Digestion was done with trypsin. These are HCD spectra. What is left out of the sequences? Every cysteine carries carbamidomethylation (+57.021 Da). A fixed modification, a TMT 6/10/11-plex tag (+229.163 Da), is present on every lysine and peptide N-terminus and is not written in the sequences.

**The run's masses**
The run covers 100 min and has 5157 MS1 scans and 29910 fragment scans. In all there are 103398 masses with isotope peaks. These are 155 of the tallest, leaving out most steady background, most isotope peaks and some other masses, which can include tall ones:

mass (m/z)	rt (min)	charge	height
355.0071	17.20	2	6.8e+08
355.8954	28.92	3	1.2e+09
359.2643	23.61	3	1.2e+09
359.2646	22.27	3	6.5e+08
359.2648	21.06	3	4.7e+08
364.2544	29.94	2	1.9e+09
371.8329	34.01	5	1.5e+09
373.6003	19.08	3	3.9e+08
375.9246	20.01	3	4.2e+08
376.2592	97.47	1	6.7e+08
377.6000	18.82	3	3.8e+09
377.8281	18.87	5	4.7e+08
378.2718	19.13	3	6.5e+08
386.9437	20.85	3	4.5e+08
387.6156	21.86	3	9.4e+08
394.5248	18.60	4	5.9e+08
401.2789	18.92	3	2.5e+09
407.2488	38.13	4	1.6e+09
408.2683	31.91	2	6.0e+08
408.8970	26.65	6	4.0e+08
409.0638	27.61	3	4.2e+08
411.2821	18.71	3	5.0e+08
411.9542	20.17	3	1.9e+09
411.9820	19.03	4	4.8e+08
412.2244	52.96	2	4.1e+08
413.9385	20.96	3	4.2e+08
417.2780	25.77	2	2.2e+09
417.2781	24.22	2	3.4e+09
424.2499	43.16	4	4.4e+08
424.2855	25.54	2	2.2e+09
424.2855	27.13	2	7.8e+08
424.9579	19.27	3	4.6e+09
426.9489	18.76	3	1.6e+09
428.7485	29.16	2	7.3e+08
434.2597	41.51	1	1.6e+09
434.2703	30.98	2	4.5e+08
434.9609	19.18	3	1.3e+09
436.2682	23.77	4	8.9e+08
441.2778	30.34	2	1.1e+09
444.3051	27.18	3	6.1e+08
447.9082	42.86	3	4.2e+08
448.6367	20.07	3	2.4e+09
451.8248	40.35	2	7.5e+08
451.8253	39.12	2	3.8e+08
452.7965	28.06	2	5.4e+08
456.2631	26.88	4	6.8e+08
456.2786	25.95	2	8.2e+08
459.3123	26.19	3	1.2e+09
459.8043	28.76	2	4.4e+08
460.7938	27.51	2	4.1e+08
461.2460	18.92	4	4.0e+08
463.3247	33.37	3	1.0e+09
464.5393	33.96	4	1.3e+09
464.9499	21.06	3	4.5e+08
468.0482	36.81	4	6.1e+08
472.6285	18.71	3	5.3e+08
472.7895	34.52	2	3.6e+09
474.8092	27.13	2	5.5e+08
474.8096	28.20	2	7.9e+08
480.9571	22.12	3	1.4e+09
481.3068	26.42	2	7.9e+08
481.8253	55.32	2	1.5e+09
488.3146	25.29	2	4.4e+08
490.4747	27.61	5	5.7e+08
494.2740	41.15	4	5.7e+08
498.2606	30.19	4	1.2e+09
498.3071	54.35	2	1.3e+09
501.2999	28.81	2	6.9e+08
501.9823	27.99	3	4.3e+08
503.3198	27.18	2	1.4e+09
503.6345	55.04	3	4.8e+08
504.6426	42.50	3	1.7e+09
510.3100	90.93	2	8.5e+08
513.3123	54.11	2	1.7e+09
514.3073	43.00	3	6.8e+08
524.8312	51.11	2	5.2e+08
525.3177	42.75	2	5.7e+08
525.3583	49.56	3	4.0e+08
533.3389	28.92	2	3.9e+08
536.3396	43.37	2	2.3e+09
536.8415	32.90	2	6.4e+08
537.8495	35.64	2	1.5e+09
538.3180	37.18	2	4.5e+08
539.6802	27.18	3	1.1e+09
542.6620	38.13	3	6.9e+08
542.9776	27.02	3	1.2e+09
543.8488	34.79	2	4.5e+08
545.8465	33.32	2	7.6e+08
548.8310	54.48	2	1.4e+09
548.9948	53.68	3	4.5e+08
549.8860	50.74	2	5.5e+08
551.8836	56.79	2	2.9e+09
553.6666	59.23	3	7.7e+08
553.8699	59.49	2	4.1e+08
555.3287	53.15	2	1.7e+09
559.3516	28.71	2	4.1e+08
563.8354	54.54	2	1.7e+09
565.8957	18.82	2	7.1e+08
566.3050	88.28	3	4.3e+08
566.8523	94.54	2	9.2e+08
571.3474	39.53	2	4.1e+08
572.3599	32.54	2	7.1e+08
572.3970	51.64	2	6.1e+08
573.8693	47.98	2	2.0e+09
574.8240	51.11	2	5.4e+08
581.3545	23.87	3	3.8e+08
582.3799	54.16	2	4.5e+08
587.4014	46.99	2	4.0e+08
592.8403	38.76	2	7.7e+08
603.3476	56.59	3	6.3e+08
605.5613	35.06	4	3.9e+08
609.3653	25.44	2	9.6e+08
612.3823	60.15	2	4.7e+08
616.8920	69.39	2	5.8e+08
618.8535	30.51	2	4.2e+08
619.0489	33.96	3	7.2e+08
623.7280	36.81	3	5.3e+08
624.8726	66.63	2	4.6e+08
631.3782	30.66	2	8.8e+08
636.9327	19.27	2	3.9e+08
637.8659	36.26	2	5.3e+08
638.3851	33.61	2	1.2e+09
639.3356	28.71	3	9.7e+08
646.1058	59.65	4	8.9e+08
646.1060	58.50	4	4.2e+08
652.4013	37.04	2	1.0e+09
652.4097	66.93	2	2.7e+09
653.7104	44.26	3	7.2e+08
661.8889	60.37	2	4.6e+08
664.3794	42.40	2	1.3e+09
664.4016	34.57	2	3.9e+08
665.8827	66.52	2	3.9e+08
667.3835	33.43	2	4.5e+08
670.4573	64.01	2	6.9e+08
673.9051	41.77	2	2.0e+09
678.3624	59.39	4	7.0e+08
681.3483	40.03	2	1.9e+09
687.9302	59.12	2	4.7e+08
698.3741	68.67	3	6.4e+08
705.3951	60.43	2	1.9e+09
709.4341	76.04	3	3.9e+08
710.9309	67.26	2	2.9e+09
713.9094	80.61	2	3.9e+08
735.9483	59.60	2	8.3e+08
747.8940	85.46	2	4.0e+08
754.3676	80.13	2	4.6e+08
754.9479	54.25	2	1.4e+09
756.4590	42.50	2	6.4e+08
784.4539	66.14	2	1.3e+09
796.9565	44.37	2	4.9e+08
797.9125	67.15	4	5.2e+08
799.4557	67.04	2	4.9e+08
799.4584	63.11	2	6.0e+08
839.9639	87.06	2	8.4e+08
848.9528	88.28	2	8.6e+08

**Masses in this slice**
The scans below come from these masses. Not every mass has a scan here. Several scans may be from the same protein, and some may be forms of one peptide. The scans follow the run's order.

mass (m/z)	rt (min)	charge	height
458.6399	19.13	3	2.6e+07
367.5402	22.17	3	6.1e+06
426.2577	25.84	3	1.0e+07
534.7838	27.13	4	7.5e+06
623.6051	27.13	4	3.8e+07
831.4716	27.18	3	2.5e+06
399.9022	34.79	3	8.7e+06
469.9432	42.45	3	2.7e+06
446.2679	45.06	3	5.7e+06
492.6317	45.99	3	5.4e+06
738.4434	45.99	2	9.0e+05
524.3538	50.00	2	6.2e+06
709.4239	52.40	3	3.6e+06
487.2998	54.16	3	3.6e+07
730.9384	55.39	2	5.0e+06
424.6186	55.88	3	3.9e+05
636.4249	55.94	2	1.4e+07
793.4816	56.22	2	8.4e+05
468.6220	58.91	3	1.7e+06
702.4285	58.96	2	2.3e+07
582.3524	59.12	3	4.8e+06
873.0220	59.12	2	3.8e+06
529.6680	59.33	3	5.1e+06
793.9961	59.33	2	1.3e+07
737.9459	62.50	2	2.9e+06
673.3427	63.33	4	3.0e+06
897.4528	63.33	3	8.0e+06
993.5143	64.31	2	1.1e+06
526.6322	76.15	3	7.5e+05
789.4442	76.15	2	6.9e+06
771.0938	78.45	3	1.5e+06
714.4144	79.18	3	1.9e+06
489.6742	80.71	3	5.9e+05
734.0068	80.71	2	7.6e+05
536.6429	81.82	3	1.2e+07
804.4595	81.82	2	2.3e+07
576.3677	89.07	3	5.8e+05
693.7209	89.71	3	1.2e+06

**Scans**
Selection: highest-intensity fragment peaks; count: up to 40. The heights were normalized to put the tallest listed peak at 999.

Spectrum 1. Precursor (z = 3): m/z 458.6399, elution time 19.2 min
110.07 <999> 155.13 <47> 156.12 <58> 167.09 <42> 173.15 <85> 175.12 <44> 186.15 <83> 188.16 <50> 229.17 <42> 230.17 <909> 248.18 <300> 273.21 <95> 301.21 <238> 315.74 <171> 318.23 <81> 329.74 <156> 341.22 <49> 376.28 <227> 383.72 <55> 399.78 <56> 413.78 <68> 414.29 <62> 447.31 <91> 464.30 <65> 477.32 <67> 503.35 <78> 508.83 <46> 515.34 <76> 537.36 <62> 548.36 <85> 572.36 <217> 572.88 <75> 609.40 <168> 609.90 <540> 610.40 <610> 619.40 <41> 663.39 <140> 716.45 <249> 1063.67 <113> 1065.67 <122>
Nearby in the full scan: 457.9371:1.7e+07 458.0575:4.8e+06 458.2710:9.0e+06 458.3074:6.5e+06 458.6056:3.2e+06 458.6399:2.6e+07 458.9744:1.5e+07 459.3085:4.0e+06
Proposed peptide: AKPATAK
Match confidence: 99%
Other possibilities: none found
Explained peaks:
- y1, 376.28
- y2, 447.31
- y3, 548.36
- y4, 619.40
- y5, 716.45
- y6++, 537.36
- b1, 301.21
- b2++, 329.74
- b4++, 413.78
- b5++, 464.30
- a1, 273.21
- cleaved tag, 230.17

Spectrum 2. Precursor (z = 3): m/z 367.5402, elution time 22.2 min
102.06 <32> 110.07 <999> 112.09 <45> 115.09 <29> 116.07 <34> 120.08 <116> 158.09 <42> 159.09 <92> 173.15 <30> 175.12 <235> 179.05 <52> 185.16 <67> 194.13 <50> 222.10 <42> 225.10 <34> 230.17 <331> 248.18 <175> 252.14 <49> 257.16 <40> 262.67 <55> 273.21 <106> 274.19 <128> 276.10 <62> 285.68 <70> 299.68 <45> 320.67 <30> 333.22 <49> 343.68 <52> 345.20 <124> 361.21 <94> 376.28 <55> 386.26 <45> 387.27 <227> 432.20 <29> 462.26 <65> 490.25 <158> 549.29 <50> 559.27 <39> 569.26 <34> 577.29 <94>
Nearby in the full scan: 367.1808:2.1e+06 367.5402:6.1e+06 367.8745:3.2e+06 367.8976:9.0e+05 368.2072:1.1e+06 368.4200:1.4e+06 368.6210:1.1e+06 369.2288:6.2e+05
Proposed peptide: MESHLVR
Match confidence: 99%
Other possibilities: none found
Explained peaks:
- y1, 175.12
- y2, 274.19
- y3, 387.27
- y4++, 262.67
- b1, 361.21
- b2, 490.25
- b3, 577.29
- y1-NH3, 158.09
- y2-NH3, 257.16
- b3-H2O, 559.27
- a1, 333.22
- a2, 462.26
- a3, 549.29
- int(SH), 225.10
- immonium E, 102.06
- immonium H, 110.07
- immonium R-NH3, 112.09
- cleaved tag, 230.17

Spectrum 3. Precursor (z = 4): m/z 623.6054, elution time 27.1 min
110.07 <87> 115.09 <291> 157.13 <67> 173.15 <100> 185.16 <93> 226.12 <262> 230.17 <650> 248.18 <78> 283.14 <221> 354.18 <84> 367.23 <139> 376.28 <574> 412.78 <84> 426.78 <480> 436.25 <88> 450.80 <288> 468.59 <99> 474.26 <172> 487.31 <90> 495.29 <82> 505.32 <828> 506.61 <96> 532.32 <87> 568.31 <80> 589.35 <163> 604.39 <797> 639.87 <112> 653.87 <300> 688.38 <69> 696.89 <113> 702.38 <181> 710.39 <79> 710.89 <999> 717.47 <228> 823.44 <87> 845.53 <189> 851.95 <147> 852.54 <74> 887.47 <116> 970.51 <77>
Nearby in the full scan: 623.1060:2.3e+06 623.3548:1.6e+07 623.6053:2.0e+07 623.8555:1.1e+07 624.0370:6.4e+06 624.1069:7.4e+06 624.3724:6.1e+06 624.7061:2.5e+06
Proposed peptide: HQKPNNENPQGAIVEK selected as M+1
Match confidence: 99%
Other possibilities: none found
Explained peaks:
- y1, 376.28
- y2, 505.32
- y3, 604.39
- y4, 717.47
- y6, 845.53
- b1, 367.23
- b2, 495.29
- b3, 852.54
- b3++, 426.78
- b5++, 532.32
- b6++, 589.35
- b7++, 653.87
- b7+++, 436.25
- b8++, 710.89
- b8+++, 474.26
- b9+++, 506.61
- b10++, 823.44
- b11++, 851.95
- b11+++, 568.31
- b12++, 887.47
- y2-H2O, 487.31
- b8-NH3++, 702.38
- int(PQ), 226.12
- int(PQG), 283.14
- int(PQGA), 354.18
- immonium H, 110.07
- cleaved tag, 230.17

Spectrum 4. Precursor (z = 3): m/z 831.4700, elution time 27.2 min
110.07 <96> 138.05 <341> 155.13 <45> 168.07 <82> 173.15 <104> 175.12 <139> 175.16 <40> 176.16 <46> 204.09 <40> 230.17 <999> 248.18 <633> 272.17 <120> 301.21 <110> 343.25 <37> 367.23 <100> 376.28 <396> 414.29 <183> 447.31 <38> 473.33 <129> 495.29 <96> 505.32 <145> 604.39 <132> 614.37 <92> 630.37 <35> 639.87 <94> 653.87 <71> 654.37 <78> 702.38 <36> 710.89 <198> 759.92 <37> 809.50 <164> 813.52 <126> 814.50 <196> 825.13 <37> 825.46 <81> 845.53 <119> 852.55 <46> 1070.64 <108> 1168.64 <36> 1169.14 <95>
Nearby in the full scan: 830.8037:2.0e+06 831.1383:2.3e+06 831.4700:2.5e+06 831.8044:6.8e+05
Proposed peptide: HQKPNNENPQGAIVEK selected as M+2
Match confidence: 90%
Other possibilities: none found
Explained peaks:
- y1, 376.28
- y2, 505.32
- y3, 604.39
- y6, 845.53
- y8, 1070.64
- b1, 367.23
- b2, 495.29
- b3, 852.55
- b7++, 653.87
- b8++, 710.89
- b8-NH3++, 702.38
- p-NH3+++, 825.13
- immonium H, 110.07
- cleaved tag, 230.17
- b7++ M+1, 654.37
- p-NH3+++ M+1, 825.46

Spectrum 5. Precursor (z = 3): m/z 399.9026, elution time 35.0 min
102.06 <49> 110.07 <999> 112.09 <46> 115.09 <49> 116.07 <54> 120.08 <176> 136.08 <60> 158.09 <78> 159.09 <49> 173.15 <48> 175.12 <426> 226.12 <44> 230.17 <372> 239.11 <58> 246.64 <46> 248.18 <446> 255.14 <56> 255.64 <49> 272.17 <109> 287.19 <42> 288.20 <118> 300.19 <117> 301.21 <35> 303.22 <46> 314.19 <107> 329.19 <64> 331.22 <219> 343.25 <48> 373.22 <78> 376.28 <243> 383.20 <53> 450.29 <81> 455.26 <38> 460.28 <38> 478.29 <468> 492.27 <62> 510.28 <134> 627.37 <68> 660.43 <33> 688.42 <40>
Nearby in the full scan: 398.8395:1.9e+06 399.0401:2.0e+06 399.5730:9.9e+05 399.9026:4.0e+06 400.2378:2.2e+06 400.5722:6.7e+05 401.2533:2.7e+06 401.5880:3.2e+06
Proposed peptide: TFPIHTPR
Match confidence: 99%
Other possibilities: none found
Explained peaks:
- y1, 175.12
- y2, 272.17
- y3, 373.22
- y4, 510.28
- y4++, 255.64
- b1, 331.22
- b2, 478.29
- b4, 688.42
- y1-NH3, 158.09
- y2-NH3, 255.14
- y4-H2O, 492.27
- y4-H2O++, 246.64
- b2-H2O, 460.28
- a1, 303.22
- a2, 450.29
- a4, 660.43
- int(HT), 239.11
- immonium H, 110.07
- immonium R-NH3, 112.09
- immonium F, 120.08
- cleaved tag, 230.17

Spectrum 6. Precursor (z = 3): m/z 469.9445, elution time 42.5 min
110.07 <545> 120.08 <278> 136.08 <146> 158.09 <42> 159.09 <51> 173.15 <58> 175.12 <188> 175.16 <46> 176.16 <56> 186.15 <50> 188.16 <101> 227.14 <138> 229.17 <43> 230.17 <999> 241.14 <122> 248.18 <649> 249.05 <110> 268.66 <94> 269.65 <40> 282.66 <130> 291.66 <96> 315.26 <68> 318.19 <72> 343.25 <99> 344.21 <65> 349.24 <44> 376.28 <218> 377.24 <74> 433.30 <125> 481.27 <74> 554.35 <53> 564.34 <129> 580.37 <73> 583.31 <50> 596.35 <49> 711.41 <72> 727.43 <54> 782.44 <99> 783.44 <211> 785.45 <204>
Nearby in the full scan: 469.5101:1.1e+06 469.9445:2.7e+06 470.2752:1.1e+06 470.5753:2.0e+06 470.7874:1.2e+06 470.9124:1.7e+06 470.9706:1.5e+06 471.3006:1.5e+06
Proposed peptide: GGHTVFFGK
Match confidence: 95%
Other possibilities: none found
Explained peaks:
- y1, 376.28
- y2, 433.30
- y3, 580.37
- y4, 727.43
- b2, 344.21
- b3, 481.27
- b3++, 241.14
- b4++, 291.66
- b4-H2O++, 282.66
- immonium H, 110.07
- immonium F, 120.08
- cleaved tag, 230.17

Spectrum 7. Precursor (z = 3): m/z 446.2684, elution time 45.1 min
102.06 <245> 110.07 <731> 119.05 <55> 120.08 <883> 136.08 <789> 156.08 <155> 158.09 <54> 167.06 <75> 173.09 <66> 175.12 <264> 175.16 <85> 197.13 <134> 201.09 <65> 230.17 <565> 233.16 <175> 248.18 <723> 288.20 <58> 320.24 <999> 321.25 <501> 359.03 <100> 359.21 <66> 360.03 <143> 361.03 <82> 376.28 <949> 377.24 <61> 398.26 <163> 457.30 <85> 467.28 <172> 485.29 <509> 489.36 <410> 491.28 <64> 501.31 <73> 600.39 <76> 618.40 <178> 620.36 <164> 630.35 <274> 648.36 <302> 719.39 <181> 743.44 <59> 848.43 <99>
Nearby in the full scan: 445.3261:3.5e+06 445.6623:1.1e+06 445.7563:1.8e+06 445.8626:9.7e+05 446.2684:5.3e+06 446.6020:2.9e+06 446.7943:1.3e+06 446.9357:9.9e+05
Proposed peptide: PASYAEIK
Match confidence: 90%
Other possibilities: none found
Explained peaks:
- y1, 376.28
- y2, 489.36
- y3, 618.40
- b2, 398.26
- b3, 485.29
- b4, 648.36
- b5, 719.39
- b6, 848.43
- y3-H2O, 600.39
- b3-H2O, 467.28
- a3, 457.30
- a4, 620.36
- immonium E, 102.06
- immonium Y, 136.08
- cleaved tag, 230.17

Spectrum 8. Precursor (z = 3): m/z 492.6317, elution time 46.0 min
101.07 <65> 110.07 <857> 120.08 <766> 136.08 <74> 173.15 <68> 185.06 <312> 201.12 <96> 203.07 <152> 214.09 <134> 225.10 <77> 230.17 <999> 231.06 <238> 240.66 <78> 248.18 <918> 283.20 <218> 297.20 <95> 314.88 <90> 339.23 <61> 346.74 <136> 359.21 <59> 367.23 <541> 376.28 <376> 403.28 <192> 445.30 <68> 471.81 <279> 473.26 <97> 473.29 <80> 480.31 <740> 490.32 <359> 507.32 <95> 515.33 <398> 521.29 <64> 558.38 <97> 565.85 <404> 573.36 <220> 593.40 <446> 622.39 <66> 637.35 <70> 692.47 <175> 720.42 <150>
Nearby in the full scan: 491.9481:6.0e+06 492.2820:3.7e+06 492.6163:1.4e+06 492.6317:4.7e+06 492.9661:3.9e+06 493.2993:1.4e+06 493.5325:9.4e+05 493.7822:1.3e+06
Proposed peptide: HLIVFM(+15.99)NK
Match confidence: 99%
Other possibilities: none found
Explained peaks:
- y1, 376.28
- y2, 490.32
- y3, 637.35
- b1, 367.23
- b2, 480.31
- b2++, 240.66
- b3, 593.40
- b3++, 297.20
- b4, 692.47
- b4++, 346.74
- y2-NH3, 473.29
- y3-CH4SO, 573.36
- y4-CH4SO, 720.42
- a1, 339.23
- immonium H, 110.07
- immonium F, 120.08
- cleaved tag, 230.17

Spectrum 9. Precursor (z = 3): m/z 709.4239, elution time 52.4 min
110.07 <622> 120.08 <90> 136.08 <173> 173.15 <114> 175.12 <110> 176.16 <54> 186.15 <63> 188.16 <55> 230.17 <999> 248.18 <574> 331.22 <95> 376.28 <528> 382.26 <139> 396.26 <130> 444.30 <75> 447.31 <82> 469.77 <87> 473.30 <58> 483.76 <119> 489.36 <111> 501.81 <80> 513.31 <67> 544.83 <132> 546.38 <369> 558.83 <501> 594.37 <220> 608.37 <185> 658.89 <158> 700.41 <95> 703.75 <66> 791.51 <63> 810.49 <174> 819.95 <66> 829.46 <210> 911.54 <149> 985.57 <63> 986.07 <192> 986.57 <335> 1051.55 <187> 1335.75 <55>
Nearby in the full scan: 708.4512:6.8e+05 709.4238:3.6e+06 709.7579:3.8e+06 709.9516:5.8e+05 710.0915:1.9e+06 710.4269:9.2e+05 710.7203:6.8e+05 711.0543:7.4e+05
Proposed peptide: GKFPGGNVTTYGLK
Match confidence: 99%
Other possibilities: none found
Explained peaks:
- y1, 376.28
- y2, 489.36
- y3, 546.38
- y5, 810.49
- y6, 911.54
- y11, 1335.75
- b3, 791.51
- b3++, 396.26
- b5++, 473.30
- b6++, 501.81
- b7++, 558.83
- b8++, 608.37
- b9++, 658.89
- b10-H2O++, 700.41
- p-NH3+++, 703.75
- immonium F, 120.08
- immonium Y, 136.08
- cleaved tag, 230.17

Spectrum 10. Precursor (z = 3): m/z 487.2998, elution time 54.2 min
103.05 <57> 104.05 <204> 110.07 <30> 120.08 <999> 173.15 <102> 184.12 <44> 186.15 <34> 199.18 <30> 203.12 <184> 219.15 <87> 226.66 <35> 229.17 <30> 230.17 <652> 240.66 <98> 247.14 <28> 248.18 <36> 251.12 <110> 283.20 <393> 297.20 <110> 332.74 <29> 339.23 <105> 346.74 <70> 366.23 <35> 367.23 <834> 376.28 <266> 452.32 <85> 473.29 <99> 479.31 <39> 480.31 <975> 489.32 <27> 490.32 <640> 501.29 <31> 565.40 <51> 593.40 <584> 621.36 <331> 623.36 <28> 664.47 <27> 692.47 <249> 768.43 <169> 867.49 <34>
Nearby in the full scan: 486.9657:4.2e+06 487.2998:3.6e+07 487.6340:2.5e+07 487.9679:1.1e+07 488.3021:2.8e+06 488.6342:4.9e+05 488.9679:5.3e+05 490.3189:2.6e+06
Relative to scan 8, this peptide measures about 16.00 Da lighter. Recurring here: scan 8's b2, b2++, b3, b3++, b4, b4++, y1 and y2. Shifted by that mass: scan 8's y3 to 621.36.
Proposed peptide: HLIVFMNK
Match confidence: 99%
Other possibilities: none found
Explained peaks:
- y1, 376.28
- y2, 490.32
- y3, 621.36
- y4, 768.43
- y5, 867.49
- b1, 367.23
- b1++, 184.12
- b2, 480.31
- b2++, 240.66
- b3, 593.40
- b3++, 297.20
- b4, 692.47
- b4++, 346.74
- y2-NH3, 473.29
- a1, 339.23
- a2, 452.32
- a3, 565.40
- a4, 664.47
- int(VF-CO), 219.15
- int(VF), 247.14
- immonium M, 104.05
- immonium H, 110.07
- immonium F, 120.08
- cleaved tag, 230.17

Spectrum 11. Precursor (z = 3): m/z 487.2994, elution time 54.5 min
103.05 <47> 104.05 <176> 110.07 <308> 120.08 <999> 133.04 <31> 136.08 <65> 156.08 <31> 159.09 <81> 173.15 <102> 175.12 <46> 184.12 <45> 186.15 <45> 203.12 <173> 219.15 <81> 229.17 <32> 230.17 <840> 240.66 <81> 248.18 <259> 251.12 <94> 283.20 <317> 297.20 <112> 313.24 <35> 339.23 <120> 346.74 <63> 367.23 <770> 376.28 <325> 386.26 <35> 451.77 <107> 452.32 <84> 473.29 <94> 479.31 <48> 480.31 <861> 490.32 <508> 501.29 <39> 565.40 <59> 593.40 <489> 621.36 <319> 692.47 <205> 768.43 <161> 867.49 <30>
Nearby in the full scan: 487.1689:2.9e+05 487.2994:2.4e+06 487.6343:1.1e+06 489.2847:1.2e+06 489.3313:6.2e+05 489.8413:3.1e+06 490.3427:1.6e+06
Same precursor as scan 10 and at about the same time. Shared peaks include scan 10's b3++, b4, b4++, y1, y2, y3, y4 and y5.
Proposed peptide: HLIVFMNK
Match confidence: 99%
Other possibilities: none found
Explained peaks:
- y1, 376.28
- y2, 490.32
- y3, 621.36
- y4, 768.43
- y5, 867.49
- b1, 367.23
- b1++, 184.12
- b2, 480.31
- b2++, 240.66
- b3, 593.40
- b3++, 297.20
- b4, 692.47
- b4++, 346.74
- y2-NH3, 473.29
- a1, 339.23
- a2, 452.32
- a3, 565.40
- immonium M, 104.05
- immonium H, 110.07
- immonium F, 120.08
- cleaved tag, 230.17

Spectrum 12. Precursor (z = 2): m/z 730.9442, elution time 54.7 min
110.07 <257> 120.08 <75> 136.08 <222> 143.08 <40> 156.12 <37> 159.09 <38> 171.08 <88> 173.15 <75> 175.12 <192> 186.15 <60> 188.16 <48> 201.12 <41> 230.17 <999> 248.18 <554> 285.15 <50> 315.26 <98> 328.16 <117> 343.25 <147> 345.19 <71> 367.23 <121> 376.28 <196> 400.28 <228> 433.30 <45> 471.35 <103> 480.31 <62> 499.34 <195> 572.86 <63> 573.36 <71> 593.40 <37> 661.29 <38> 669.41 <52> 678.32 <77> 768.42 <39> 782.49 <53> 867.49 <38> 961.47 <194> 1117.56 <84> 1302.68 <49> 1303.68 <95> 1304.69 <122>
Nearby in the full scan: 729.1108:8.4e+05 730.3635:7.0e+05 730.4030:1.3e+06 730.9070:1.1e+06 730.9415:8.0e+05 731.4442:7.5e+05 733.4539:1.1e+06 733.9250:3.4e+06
Proposed peptide: HLIVFMNK selected as M+1
Match confidence: 80%
Other possibilities: none found
Explained peaks:
- y1, 376.28
- y4, 768.42
- y5, 867.49
- b1, 367.23
- b2, 480.31
- b3, 593.40
- immonium H, 110.07
- immonium F, 120.08
- cleaved tag, 230.17

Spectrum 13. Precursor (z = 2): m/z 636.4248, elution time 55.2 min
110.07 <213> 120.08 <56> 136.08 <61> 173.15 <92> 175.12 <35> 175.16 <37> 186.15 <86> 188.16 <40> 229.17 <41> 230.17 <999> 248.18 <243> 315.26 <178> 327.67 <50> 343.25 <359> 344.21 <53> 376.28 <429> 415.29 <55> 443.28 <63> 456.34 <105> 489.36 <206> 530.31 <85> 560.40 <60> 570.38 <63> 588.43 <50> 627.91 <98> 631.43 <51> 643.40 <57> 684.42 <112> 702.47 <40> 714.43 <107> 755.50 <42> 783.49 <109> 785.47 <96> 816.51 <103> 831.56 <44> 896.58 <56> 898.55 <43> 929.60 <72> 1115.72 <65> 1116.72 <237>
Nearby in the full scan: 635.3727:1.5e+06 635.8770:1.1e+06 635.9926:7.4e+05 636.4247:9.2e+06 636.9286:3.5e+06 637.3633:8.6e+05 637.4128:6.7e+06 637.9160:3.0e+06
Proposed peptide: LINNVIK
Match confidence: 99%
Other possibilities: none found
Explained peaks:
- y1, 376.28
- y2, 489.36
- y3, 588.43
- y4, 702.47
- y5, 816.51
- y6, 929.60
- b1, 343.25
- b2, 456.34
- b3, 570.38
- b4, 684.42
- b5, 783.49
- b6, 896.58
- a1, 315.26
- a5, 755.50
- p-NH3++, 627.91
- cleaved tag, 230.17

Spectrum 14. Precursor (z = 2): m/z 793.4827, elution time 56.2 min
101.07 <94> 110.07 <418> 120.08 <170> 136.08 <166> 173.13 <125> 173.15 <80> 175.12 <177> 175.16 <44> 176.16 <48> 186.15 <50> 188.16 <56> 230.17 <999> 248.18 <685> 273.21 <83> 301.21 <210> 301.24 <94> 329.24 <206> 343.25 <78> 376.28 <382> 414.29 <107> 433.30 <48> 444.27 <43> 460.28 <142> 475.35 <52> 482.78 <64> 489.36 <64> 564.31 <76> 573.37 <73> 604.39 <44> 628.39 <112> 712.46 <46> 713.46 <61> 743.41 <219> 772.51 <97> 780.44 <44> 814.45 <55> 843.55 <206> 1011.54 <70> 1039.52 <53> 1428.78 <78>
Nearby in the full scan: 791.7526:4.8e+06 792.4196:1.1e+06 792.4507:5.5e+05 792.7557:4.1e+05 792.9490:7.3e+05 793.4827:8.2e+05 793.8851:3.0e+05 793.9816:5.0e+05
Proposed peptide: AIVDN(+0.98)APSVIK
Match confidence: 99%
Other possibilities: none found
Explained peaks:
- y1, 376.28
- y2, 489.36
- y5, 772.51
- y6, 843.55
- b1, 301.21
- b2, 414.29
- b4, 628.39
- b5, 743.41
- b6, 814.45
- a1, 273.21
- cleaved tag, 230.17

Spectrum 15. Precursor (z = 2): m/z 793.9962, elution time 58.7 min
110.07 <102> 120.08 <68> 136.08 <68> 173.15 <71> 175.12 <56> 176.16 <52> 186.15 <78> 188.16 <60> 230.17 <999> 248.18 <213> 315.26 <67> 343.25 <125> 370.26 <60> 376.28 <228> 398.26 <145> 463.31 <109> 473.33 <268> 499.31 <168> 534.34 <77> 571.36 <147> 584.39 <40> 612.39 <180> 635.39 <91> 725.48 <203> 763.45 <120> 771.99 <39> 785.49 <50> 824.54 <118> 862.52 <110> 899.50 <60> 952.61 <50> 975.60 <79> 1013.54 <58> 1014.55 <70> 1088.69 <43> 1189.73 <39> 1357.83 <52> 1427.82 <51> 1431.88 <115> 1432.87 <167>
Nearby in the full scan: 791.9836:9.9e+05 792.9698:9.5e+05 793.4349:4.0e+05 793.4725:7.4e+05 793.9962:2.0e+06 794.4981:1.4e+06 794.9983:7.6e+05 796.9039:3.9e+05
Proposed peptide: PATLLVQTASK
Match confidence: 99%
Other possibilities: none found
Explained peaks:
- y1, 376.28
- y2, 463.31
- y3, 534.34
- y4, 635.39
- y5, 763.45
- y6, 862.52
- y7, 975.60
- y8, 1088.69
- y9, 1189.73
- b2, 398.26
- b3, 499.31
- b4, 612.39
- b5, 725.48
- b6, 824.54
- b7, 952.61
- a2, 370.26
- a4, 584.39
- p-NH3++, 785.49
- cleaved tag, 230.17

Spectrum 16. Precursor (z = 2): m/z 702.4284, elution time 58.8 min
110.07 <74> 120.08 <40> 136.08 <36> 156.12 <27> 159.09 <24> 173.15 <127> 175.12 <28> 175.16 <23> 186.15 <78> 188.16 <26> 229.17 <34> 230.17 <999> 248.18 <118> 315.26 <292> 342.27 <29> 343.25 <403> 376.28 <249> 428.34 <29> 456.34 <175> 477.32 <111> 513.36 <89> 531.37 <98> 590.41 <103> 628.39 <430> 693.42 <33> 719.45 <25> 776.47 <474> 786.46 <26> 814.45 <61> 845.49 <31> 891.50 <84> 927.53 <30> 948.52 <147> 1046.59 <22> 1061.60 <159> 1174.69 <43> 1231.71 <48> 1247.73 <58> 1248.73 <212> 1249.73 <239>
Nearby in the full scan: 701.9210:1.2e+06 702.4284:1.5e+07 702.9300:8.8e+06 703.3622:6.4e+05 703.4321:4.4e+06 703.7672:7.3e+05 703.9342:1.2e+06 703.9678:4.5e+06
Proposed peptide: ILGN(+0.98)GELTK
Match confidence: 99%
Other possibilities: none found
Explained peaks:
- y1, 376.28
- y2, 477.32
- y3, 590.41
- y4, 719.45
- y5, 776.47
- y6, 891.50
- y7, 948.52
- y8, 1061.60
- b1, 343.25
- b2, 456.34
- b3, 513.36
- b4, 628.39
- b6, 814.45
- b7, 927.53
- a1, 315.26
- a2, 428.34
- a6, 786.46
- p-H2O++, 693.42
- cleaved tag, 230.17

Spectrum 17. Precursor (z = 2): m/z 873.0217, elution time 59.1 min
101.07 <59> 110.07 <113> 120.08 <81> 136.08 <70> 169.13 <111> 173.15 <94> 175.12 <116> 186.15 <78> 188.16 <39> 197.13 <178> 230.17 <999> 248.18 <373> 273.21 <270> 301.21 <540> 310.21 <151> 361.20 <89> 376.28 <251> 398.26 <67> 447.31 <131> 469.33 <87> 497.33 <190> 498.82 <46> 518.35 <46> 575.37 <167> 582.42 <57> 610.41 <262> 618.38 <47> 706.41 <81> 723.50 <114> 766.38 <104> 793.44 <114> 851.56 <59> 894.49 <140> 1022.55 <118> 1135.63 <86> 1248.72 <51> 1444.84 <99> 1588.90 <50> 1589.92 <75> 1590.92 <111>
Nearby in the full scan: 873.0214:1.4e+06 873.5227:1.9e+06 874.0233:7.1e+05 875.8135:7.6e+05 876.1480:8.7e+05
Proposed peptide: APVLIQTSMGAAK
Match confidence: 99%
Other possibilities: none found
Explained peaks:
- y1, 376.28
- y2, 447.31
- y3, 518.35
- y4, 575.37
- y5, 706.41
- y6, 793.44
- y7, 894.49
- y8, 1022.55
- y9, 1135.63
- y10, 1248.72
- y12, 1444.84
- b1, 301.21
- b2, 398.26
- b3, 497.33
- b4, 610.41
- b5, 723.50
- b6, 851.56
- a1, 273.21
- a3, 469.33
- a4, 582.42
- int(PV-CO), 169.13
- int(PV), 197.13
- int(PVL), 310.21
- immonium Q, 101.07
- cleaved tag, 230.17

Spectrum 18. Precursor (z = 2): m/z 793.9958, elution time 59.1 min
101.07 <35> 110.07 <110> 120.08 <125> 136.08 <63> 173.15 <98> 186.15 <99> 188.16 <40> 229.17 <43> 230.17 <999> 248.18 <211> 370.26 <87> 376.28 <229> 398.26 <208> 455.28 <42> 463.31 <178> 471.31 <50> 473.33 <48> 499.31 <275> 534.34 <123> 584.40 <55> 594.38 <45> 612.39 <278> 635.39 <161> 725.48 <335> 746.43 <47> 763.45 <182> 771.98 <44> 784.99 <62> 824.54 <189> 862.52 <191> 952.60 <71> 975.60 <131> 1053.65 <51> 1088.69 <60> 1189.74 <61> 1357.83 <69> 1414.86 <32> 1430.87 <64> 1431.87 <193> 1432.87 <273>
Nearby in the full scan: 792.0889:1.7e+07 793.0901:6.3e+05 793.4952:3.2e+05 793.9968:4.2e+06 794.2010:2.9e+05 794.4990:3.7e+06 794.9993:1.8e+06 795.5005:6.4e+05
The same precursor as scan 15 and at about the same time. Recurring here: scan 15's y2, y3, y4, y5, y6, y7, y8 and y9.
Proposed peptide: PATLLVQTASK
Match confidence: 99%
Other possibilities: none found
Explained peaks:
- y1, 376.28
- y2, 463.31
- y3, 534.34
- y4, 635.39
- y5, 763.45
- y6, 862.52
- y7, 975.60
- y8, 1088.69
- y9, 1189.74
- b2, 398.26
- b3, 499.31
- b4, 612.39
- b5, 725.48
- b6, 824.54
- b7, 952.60
- b8, 1053.65
- y5-NH3, 746.43
- b4-H2O, 594.38
- a2, 370.26
- a3, 471.31
- a4, 584.40
- p-H2O++, 784.99
- immonium Q, 101.07
- cleaved tag, 230.17

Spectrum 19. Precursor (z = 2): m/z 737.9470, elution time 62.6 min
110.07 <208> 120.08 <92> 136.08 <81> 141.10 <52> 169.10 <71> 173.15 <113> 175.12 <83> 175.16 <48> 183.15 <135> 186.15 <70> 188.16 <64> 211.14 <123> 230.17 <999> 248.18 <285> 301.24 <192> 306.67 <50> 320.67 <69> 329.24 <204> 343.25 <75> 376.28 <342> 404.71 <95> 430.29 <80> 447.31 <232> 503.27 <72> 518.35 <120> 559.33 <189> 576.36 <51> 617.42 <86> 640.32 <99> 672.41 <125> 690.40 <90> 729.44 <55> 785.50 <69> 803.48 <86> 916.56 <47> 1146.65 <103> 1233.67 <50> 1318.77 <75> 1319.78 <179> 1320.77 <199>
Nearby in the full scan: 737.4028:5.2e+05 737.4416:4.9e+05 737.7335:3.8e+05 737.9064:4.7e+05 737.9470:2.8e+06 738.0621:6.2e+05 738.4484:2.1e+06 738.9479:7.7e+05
Proposed peptide: VTELLNEAK
Match confidence: 99%
Other possibilities: none found
Explained peaks:
- y1, 376.28
- y2, 447.31
- y3, 576.36
- y4, 690.40
- y5, 803.48
- y6, 916.56
- y8, 1146.65
- b1, 329.24
- b2, 430.29
- b3, 559.33
- b4, 672.41
- b5, 785.50
- a1, 301.24
- p-NH3++, 729.44
- cleaved tag, 230.17

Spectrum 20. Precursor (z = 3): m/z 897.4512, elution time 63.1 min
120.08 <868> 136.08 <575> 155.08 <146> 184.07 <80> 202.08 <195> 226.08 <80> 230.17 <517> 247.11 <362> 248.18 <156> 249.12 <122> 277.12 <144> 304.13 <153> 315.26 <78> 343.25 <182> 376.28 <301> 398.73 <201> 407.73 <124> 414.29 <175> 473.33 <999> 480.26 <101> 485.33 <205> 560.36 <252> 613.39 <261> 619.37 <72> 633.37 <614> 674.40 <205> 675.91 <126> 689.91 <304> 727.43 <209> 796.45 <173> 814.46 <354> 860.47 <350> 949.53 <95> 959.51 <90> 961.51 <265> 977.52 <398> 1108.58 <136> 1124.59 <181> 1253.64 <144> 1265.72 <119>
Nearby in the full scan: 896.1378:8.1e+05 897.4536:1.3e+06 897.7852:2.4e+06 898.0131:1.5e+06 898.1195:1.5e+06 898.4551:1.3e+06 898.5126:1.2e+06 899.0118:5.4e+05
Proposed peptide: IAAQNSYFENSGAFTGENSPK
Match confidence: 99%
Other possibilities: none found
Explained peaks:
- y1, 376.28
- y2, 473.33
- y3, 560.36
- y4, 674.40
- y6, 860.47
- y7, 961.51
- y8, 1108.58
- b1, 343.25
- b2, 414.29
- b3, 485.33
- b4, 613.39
- b5, 727.43
- b6, 814.46
- b7, 977.52
- b8, 1124.59
- b9, 1253.64
- b6-H2O, 796.45
- b7-H2O, 959.51
- a1, 315.26
- a7, 949.53
- int(NS-H2O), 184.07
- int(NS), 202.08
- int(FT), 249.12
- int(FE), 277.12
- immonium F, 120.08
- immonium Y, 136.08
- cleaved tag, 230.17

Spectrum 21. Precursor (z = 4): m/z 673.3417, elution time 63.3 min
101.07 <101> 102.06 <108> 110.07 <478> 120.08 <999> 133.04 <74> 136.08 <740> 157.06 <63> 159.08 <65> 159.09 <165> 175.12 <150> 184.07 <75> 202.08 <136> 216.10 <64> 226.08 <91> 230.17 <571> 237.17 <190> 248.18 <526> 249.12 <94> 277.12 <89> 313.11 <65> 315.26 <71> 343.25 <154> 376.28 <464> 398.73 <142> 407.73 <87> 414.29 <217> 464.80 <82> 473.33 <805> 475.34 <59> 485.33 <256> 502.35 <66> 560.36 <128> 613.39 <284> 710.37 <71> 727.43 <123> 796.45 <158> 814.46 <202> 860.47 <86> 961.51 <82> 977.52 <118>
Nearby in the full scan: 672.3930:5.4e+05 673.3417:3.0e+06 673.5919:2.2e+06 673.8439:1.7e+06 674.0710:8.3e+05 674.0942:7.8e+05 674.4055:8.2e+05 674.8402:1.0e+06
The same neutral mass as scan 20, in a different charge state and at about the same time. Recurring here: scan 20's b5, b6, b7, y1, y2, y3, y6 and y7.
Proposed peptide: IAAQNSYFENSGAFTGENSPK
Match confidence: 99%
Other possibilities: none found
Explained peaks:
- y1, 376.28
- y2, 473.33
- y2++, 237.17
- y3, 560.36
- y6, 860.47
- y7, 961.51
- b1, 343.25
- b2, 414.29
- b3, 485.33
- b4, 613.39
- b5, 727.43
- b6, 814.46
- b7, 977.52
- b6-H2O, 796.45
- a1, 315.26
- int(TG), 159.08
- int(NS-H2O), 184.07
- int(NS), 202.08
- int(SGA), 216.10
- int(FT), 249.12
- int(FE), 277.12
- immonium Q, 101.07
- immonium E, 102.06
- immonium F, 120.08
- immonium Y, 136.08
- cleaved tag, 230.17

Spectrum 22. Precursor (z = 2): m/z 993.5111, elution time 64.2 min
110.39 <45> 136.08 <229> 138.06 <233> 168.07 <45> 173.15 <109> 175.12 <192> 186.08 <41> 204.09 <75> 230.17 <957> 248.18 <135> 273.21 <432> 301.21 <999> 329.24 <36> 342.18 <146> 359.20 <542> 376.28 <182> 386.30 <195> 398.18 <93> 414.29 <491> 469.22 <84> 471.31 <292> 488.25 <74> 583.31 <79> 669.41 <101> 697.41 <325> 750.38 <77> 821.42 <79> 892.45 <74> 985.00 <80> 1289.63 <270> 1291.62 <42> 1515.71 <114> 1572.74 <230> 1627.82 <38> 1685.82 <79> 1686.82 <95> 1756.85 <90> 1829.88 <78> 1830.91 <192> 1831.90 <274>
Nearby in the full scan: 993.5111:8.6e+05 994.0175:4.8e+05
Proposed peptide: AIGPEPWNAAYVEPSR
Match confidence: 99%
Other possibilities: none found
Explained peaks:
- y1, 175.12
- y3, 359.20
- y4, 488.25
- y6, 750.38
- y7, 821.42
- y8, 892.45
- y11, 1289.63
- y13, 1515.71
- y14, 1572.74
- y15, 1685.82
- b1, 301.21
- b2, 414.29
- b3, 471.31
- b5, 697.41
- b13, 1627.82
- y3-NH3, 342.18
- a1, 273.21
- a2, 386.30
- a5, 669.41
- p-NH3++, 985.00
- int(PWN), 398.18
- int(PWNA), 469.22
- immonium Y, 136.08
- cleaved tag, 230.17
- y15 M+1, 1686.82

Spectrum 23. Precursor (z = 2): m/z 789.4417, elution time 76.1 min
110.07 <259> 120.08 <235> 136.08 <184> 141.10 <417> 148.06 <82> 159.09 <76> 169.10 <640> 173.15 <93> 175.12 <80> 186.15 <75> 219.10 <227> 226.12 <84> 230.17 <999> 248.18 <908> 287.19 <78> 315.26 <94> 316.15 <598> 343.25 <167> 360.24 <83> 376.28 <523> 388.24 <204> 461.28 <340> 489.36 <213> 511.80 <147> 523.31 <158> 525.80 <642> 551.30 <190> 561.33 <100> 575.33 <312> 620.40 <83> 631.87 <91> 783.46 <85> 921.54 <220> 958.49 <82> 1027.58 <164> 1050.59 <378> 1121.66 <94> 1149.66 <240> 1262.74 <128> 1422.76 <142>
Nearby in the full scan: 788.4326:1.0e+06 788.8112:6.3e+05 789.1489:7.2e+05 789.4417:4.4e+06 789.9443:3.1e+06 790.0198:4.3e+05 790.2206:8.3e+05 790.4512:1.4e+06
Proposed peptide: GTYPFYMLK
Match confidence: 99%
Other possibilities: none found
Explained peaks:
- y1, 376.28
- y2, 489.36
- y3, 620.40
- y4, 783.46
- y6, 1027.58
- b1, 287.19
- b2, 388.24
- b3, 551.30
- b6, 958.49
- a2, 360.24
- a3, 523.31
- immonium F, 120.08
- immonium Y, 136.08
- cleaved tag, 230.17

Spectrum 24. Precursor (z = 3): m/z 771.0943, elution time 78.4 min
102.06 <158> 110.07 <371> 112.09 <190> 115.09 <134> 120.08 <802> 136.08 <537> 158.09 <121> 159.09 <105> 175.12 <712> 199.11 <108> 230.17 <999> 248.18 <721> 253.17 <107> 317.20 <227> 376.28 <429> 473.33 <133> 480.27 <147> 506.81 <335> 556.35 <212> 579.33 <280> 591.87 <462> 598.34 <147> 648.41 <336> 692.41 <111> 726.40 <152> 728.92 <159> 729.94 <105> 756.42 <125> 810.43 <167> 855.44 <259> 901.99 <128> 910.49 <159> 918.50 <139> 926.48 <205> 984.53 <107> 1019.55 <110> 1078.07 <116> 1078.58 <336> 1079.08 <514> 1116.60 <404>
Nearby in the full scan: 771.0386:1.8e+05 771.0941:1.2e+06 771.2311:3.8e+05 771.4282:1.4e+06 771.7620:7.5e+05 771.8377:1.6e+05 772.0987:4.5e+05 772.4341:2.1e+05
Proposed peptide: SYVFEALRPTPELSFAVR
Match confidence: 99%
Other possibilities: none found
Explained peaks:
- y1, 175.12
- y6, 692.41
- y8, 918.50
- y9, 1019.55
- y10, 1116.60
- y13++, 728.92
- b1, 317.20
- b2, 480.27
- b3, 579.33
- b4, 726.40
- b5, 855.44
- b6, 926.48
- b8++, 598.34
- b12++, 810.43
- b14++, 910.49
- y1-NH3, 158.09
- int(PT), 199.11
- immonium E, 102.06
- immonium R-NH3, 112.09
- immonium F, 120.08
- immonium Y, 136.08
- cleaved tag, 230.17

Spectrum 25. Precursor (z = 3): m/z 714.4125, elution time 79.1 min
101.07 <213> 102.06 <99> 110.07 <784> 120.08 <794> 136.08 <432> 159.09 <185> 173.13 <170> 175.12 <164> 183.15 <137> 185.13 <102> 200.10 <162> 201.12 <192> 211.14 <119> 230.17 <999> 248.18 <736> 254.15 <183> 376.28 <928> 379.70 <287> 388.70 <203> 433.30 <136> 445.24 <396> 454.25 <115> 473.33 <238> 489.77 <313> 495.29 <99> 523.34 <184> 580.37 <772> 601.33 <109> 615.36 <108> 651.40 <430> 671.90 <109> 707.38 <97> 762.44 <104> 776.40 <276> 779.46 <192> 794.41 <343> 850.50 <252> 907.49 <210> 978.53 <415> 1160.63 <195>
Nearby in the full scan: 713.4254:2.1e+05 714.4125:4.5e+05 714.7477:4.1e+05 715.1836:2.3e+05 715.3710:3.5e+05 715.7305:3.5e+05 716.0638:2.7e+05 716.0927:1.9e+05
Proposed peptide: STTSTSLALSLAQAGFK
Match confidence: 99%
Other possibilities: none found
Explained peaks:
- y1, 376.28
- y2, 523.34
- y3, 580.37
- y4, 651.40
- y5, 779.46
- y6, 850.50
- b5, 707.38
- b6, 794.41
- b7, 907.49
- b8, 978.53
- y5-NH3, 762.44
- b6-H2O, 776.40
- b10-H2O, 1160.63
- int(SL-CO), 173.13
- int(LA), 185.13
- int(AQ), 200.10
- int(SL), 201.12
- immonium Q, 101.07
- immonium F, 120.08
- cleaved tag, 230.17

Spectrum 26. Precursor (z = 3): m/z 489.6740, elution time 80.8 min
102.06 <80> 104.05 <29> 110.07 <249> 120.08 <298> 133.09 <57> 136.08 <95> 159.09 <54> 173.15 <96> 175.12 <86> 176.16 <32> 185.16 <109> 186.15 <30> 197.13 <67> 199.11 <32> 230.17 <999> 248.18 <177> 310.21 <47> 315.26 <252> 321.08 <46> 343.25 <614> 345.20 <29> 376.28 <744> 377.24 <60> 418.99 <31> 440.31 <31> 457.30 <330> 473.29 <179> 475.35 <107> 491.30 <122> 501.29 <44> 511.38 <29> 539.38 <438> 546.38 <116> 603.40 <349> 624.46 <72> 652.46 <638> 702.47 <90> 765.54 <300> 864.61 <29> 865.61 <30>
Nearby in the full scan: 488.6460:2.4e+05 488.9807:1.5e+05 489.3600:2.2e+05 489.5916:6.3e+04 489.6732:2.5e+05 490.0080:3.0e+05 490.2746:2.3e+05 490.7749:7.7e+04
Proposed peptide: IPVILVINK
Match confidence: 99%
Other possibilities: none found
Explained peaks:
- y1, 376.28
- y3, 603.40
- y4, 702.47
- b1, 343.25
- b2, 440.31
- b3, 539.38
- b4, 652.46
- b5, 765.54
- b6, 864.61
- y2-NH3, 473.29
- a1, 315.26
- a3, 511.38
- a4, 624.46
- int(PV), 197.13
- int(PVI), 310.21
- cleaved tag, 230.17
- b6 M+1, 865.61

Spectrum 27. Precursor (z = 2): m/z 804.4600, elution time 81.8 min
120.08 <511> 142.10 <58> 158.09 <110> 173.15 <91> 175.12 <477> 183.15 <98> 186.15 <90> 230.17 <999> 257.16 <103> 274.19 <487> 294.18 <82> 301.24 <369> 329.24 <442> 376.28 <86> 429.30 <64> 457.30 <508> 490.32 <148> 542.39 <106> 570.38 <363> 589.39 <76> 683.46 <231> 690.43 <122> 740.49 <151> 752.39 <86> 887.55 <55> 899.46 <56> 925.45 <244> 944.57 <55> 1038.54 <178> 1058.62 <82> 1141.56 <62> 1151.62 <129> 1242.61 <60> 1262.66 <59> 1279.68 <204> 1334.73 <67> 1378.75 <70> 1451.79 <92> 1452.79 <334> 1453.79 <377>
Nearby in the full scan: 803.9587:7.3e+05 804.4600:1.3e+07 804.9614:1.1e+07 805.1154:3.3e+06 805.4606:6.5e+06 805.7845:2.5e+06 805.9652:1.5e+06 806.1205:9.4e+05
Proposed peptide: VQLIGFGNFEVR
Match confidence: 99%
Other possibilities: none found
Explained peaks:
- y1, 175.12
- y2, 274.19
- y8, 925.45
- y9, 1038.54
- y10, 1151.62
- y11, 1279.68
- b1, 329.24
- b2, 457.30
- b3, 570.38
- b4, 683.46
- b5, 740.49
- b6, 887.55
- b7, 944.57
- b8, 1058.62
- b10, 1334.73
- y1-NH3, 158.09
- y2-NH3, 257.16
- y11-NH3, 1262.66
- a1, 301.24
- a2, 429.30
- a3, 542.39
- immonium F, 120.08
- cleaved tag, 230.17

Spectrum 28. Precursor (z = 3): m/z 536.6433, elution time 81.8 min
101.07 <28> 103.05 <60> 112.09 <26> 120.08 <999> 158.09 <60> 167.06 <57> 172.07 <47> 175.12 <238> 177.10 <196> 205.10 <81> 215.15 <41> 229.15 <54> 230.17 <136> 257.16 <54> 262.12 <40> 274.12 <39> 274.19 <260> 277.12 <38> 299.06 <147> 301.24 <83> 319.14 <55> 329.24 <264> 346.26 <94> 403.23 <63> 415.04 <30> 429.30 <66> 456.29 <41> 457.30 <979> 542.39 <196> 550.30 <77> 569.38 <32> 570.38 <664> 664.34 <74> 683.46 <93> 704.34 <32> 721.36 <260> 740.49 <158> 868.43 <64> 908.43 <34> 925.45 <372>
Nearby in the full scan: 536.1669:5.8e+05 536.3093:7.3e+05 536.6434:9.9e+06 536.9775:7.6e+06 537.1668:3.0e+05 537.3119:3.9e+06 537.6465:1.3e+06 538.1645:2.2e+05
Same neutral mass as scan 27, in a different charge state and at about the same time. Shared peaks include that scan's b1, b2, b3, b4, b5, y1, y2 and y8.
Proposed peptide: VQLIGFGNFEVR
Match confidence: 99%
Other possibilities: none found
Explained peaks:
- y1, 175.12
- y2, 274.19
- y3, 403.23
- y4, 550.30
- y5, 664.34
- y6, 721.36
- y7, 868.43
- y8, 925.45
- b1, 329.24
- b2, 457.30
- b3, 570.38
- b4, 683.46
- b5, 740.49
- y1-NH3, 158.09
- y2-NH3, 257.16
- y6-NH3, 704.34
- y8-NH3, 908.43
- a1, 301.24
- a2, 429.30
- a3, 542.39
- int(GN), 172.07
- int(GF-CO), 177.10
- int(GF), 205.10
- int(NF), 262.12
- int(FE), 277.12
- int(FGN), 319.14
- immonium Q, 101.07
- immonium R-NH3, 112.09
- immonium F, 120.08
- cleaved tag, 230.17

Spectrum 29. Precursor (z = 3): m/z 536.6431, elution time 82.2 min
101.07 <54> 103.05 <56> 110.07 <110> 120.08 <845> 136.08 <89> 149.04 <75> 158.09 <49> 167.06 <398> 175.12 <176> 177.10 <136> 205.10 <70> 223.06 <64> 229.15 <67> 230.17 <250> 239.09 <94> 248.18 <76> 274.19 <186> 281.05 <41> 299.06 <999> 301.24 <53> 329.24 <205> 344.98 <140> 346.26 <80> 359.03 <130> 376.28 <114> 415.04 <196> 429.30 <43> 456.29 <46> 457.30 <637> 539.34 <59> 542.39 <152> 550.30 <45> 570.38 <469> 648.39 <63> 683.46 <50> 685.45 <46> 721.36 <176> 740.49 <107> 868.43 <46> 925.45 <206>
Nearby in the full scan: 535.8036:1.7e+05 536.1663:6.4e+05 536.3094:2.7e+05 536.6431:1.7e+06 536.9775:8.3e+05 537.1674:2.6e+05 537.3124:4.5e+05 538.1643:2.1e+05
Same precursor as scan 28 and at about the same time. Shared peaks include scan 28's b4, b5, y1, y2, y4, y6, y7 and y8.
Proposed peptide: VQLIGFGNFEVR
Match confidence: 99%
Other possibilities: none found
Explained peaks:
- y1, 175.12
- y2, 274.19
- y4, 550.30
- y6, 721.36
- y7, 868.43
- y8, 925.45
- b1, 329.24
- b2, 457.30
- b3, 570.38
- b4, 683.46
- b5, 740.49
- y1-NH3, 158.09
- a1, 301.24
- a2, 429.30
- a3, 542.39
- int(GF-CO), 177.10
- int(GF), 205.10
- immonium Q, 101.07
- immonium F, 120.08
- cleaved tag, 230.17

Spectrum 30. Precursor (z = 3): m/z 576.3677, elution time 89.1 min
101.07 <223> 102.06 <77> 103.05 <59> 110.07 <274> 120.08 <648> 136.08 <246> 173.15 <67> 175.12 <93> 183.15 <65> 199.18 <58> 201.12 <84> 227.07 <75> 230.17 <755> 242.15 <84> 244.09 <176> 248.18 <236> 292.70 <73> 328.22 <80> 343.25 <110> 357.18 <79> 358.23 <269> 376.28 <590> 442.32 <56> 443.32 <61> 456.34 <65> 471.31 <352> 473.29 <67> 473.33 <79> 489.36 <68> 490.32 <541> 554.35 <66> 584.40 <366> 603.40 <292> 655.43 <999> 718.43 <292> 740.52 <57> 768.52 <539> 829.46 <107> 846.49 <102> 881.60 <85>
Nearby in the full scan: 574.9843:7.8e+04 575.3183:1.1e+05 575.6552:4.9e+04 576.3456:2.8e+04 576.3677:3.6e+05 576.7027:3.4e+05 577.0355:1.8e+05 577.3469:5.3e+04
Proposed peptide: QILALLQDLNK
Match confidence: 99%
Other possibilities: none found
Explained peaks:
- y1, 376.28
- y2, 490.32
- y3, 603.40
- y4, 718.43
- y5, 846.49
- b1, 358.23
- b2, 471.31
- b3, 584.40
- b4, 655.43
- b5, 768.52
- b6, 881.60
- y2-NH3, 473.29
- y5-NH3, 829.46
- a2, 443.32
- a5, 740.52
- int(LQ), 242.15
- int(QD), 244.09
- int(LQD), 357.18
- immonium Q, 101.07
- cleaved tag, 230.17

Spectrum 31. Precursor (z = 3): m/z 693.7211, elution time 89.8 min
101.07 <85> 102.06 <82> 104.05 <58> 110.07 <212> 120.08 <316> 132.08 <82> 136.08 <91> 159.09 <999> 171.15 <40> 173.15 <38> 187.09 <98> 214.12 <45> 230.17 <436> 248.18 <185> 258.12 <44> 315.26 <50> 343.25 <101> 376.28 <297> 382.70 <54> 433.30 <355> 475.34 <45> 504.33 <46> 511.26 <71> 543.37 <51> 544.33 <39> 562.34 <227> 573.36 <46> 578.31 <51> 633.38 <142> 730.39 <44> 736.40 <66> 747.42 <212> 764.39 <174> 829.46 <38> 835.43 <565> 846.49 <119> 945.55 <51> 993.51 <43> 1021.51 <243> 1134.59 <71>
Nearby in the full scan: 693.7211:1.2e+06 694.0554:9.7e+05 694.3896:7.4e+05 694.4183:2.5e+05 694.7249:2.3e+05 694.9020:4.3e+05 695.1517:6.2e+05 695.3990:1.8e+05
Proposed peptide: FGSGWAWLVVNAEGK
Match confidence: 99%
Other possibilities: none found
Explained peaks:
- y1, 376.28
- y2, 433.30
- y3, 562.34
- y4, 633.38
- y5, 747.42
- y6, 846.49
- y7, 945.55
- b4, 578.31
- b5, 764.39
- b6, 835.43
- b7, 1021.51
- b8, 1134.59
- y3-H2O, 544.33
- y5-NH3, 730.39
- y6-NH3, 829.46
- a5, 736.40
- a7, 993.51
- int(VN), 214.12
- int(WA), 258.12
- immonium E, 102.06
- immonium F, 120.08
- immonium W, 159.09
- cleaved tag, 230.17

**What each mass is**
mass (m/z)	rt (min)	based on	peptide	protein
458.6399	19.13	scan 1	AKPATAK	-
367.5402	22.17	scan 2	MESHLVR	-
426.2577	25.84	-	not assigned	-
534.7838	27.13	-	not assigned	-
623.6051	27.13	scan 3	HQKPNNENPQGAIVEK selected as M+1	-
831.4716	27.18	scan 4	HQKPNNENPQGAIVEK selected as M+2	-
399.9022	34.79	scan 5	TFPIHTPR	-
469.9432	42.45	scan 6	GGHTVFFGK	-
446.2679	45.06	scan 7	PASYAEIK	GAPDHS
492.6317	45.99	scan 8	HLIVFM(+15.99)NK	-
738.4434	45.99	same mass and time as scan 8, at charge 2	HLIVFM(+15.99)NK	-
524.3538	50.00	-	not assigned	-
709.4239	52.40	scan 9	GKFPGGNVTTYGLK	-
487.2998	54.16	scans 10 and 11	HLIVFMNK	-
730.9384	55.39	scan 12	HLIVFMNK selected as M+1 (uncertain)	-
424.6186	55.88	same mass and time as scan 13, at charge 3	LINNVIK	-
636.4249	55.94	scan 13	LINNVIK	-
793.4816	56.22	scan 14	AIVDN(+0.98)APSVIK	-
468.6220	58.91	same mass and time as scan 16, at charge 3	ILGN(+0.98)GELTK	-
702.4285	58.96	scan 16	ILGN(+0.98)GELTK	-
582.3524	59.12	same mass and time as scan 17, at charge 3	APVLIQTSMGAAK	-
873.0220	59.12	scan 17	APVLIQTSMGAAK	-
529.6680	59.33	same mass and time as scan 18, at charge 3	PATLLVQTASK	-
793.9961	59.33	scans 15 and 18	PATLLVQTASK	-
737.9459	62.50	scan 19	VTELLNEAK	-
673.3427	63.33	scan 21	IAAQNSYFENSGAFTGENSPK	-
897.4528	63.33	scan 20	IAAQNSYFENSGAFTGENSPK	-
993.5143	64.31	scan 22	AIGPEPWNAAYVEPSR	-
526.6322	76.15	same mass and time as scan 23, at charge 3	GTYPFYMLK	-
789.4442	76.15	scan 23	GTYPFYMLK	-
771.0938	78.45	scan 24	SYVFEALRPTPELSFAVR	-
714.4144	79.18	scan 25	STTSTSLALSLAQAGFK	-
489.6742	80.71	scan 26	IPVILVINK	-
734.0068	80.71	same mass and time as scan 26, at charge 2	IPVILVINK	-
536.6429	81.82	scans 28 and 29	VQLIGFGNFEVR	-
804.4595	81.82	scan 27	VQLIGFGNFEVR	-
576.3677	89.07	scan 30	QILALLQDLNK	-
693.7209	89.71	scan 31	FGSGWAWLVVNAEGK	-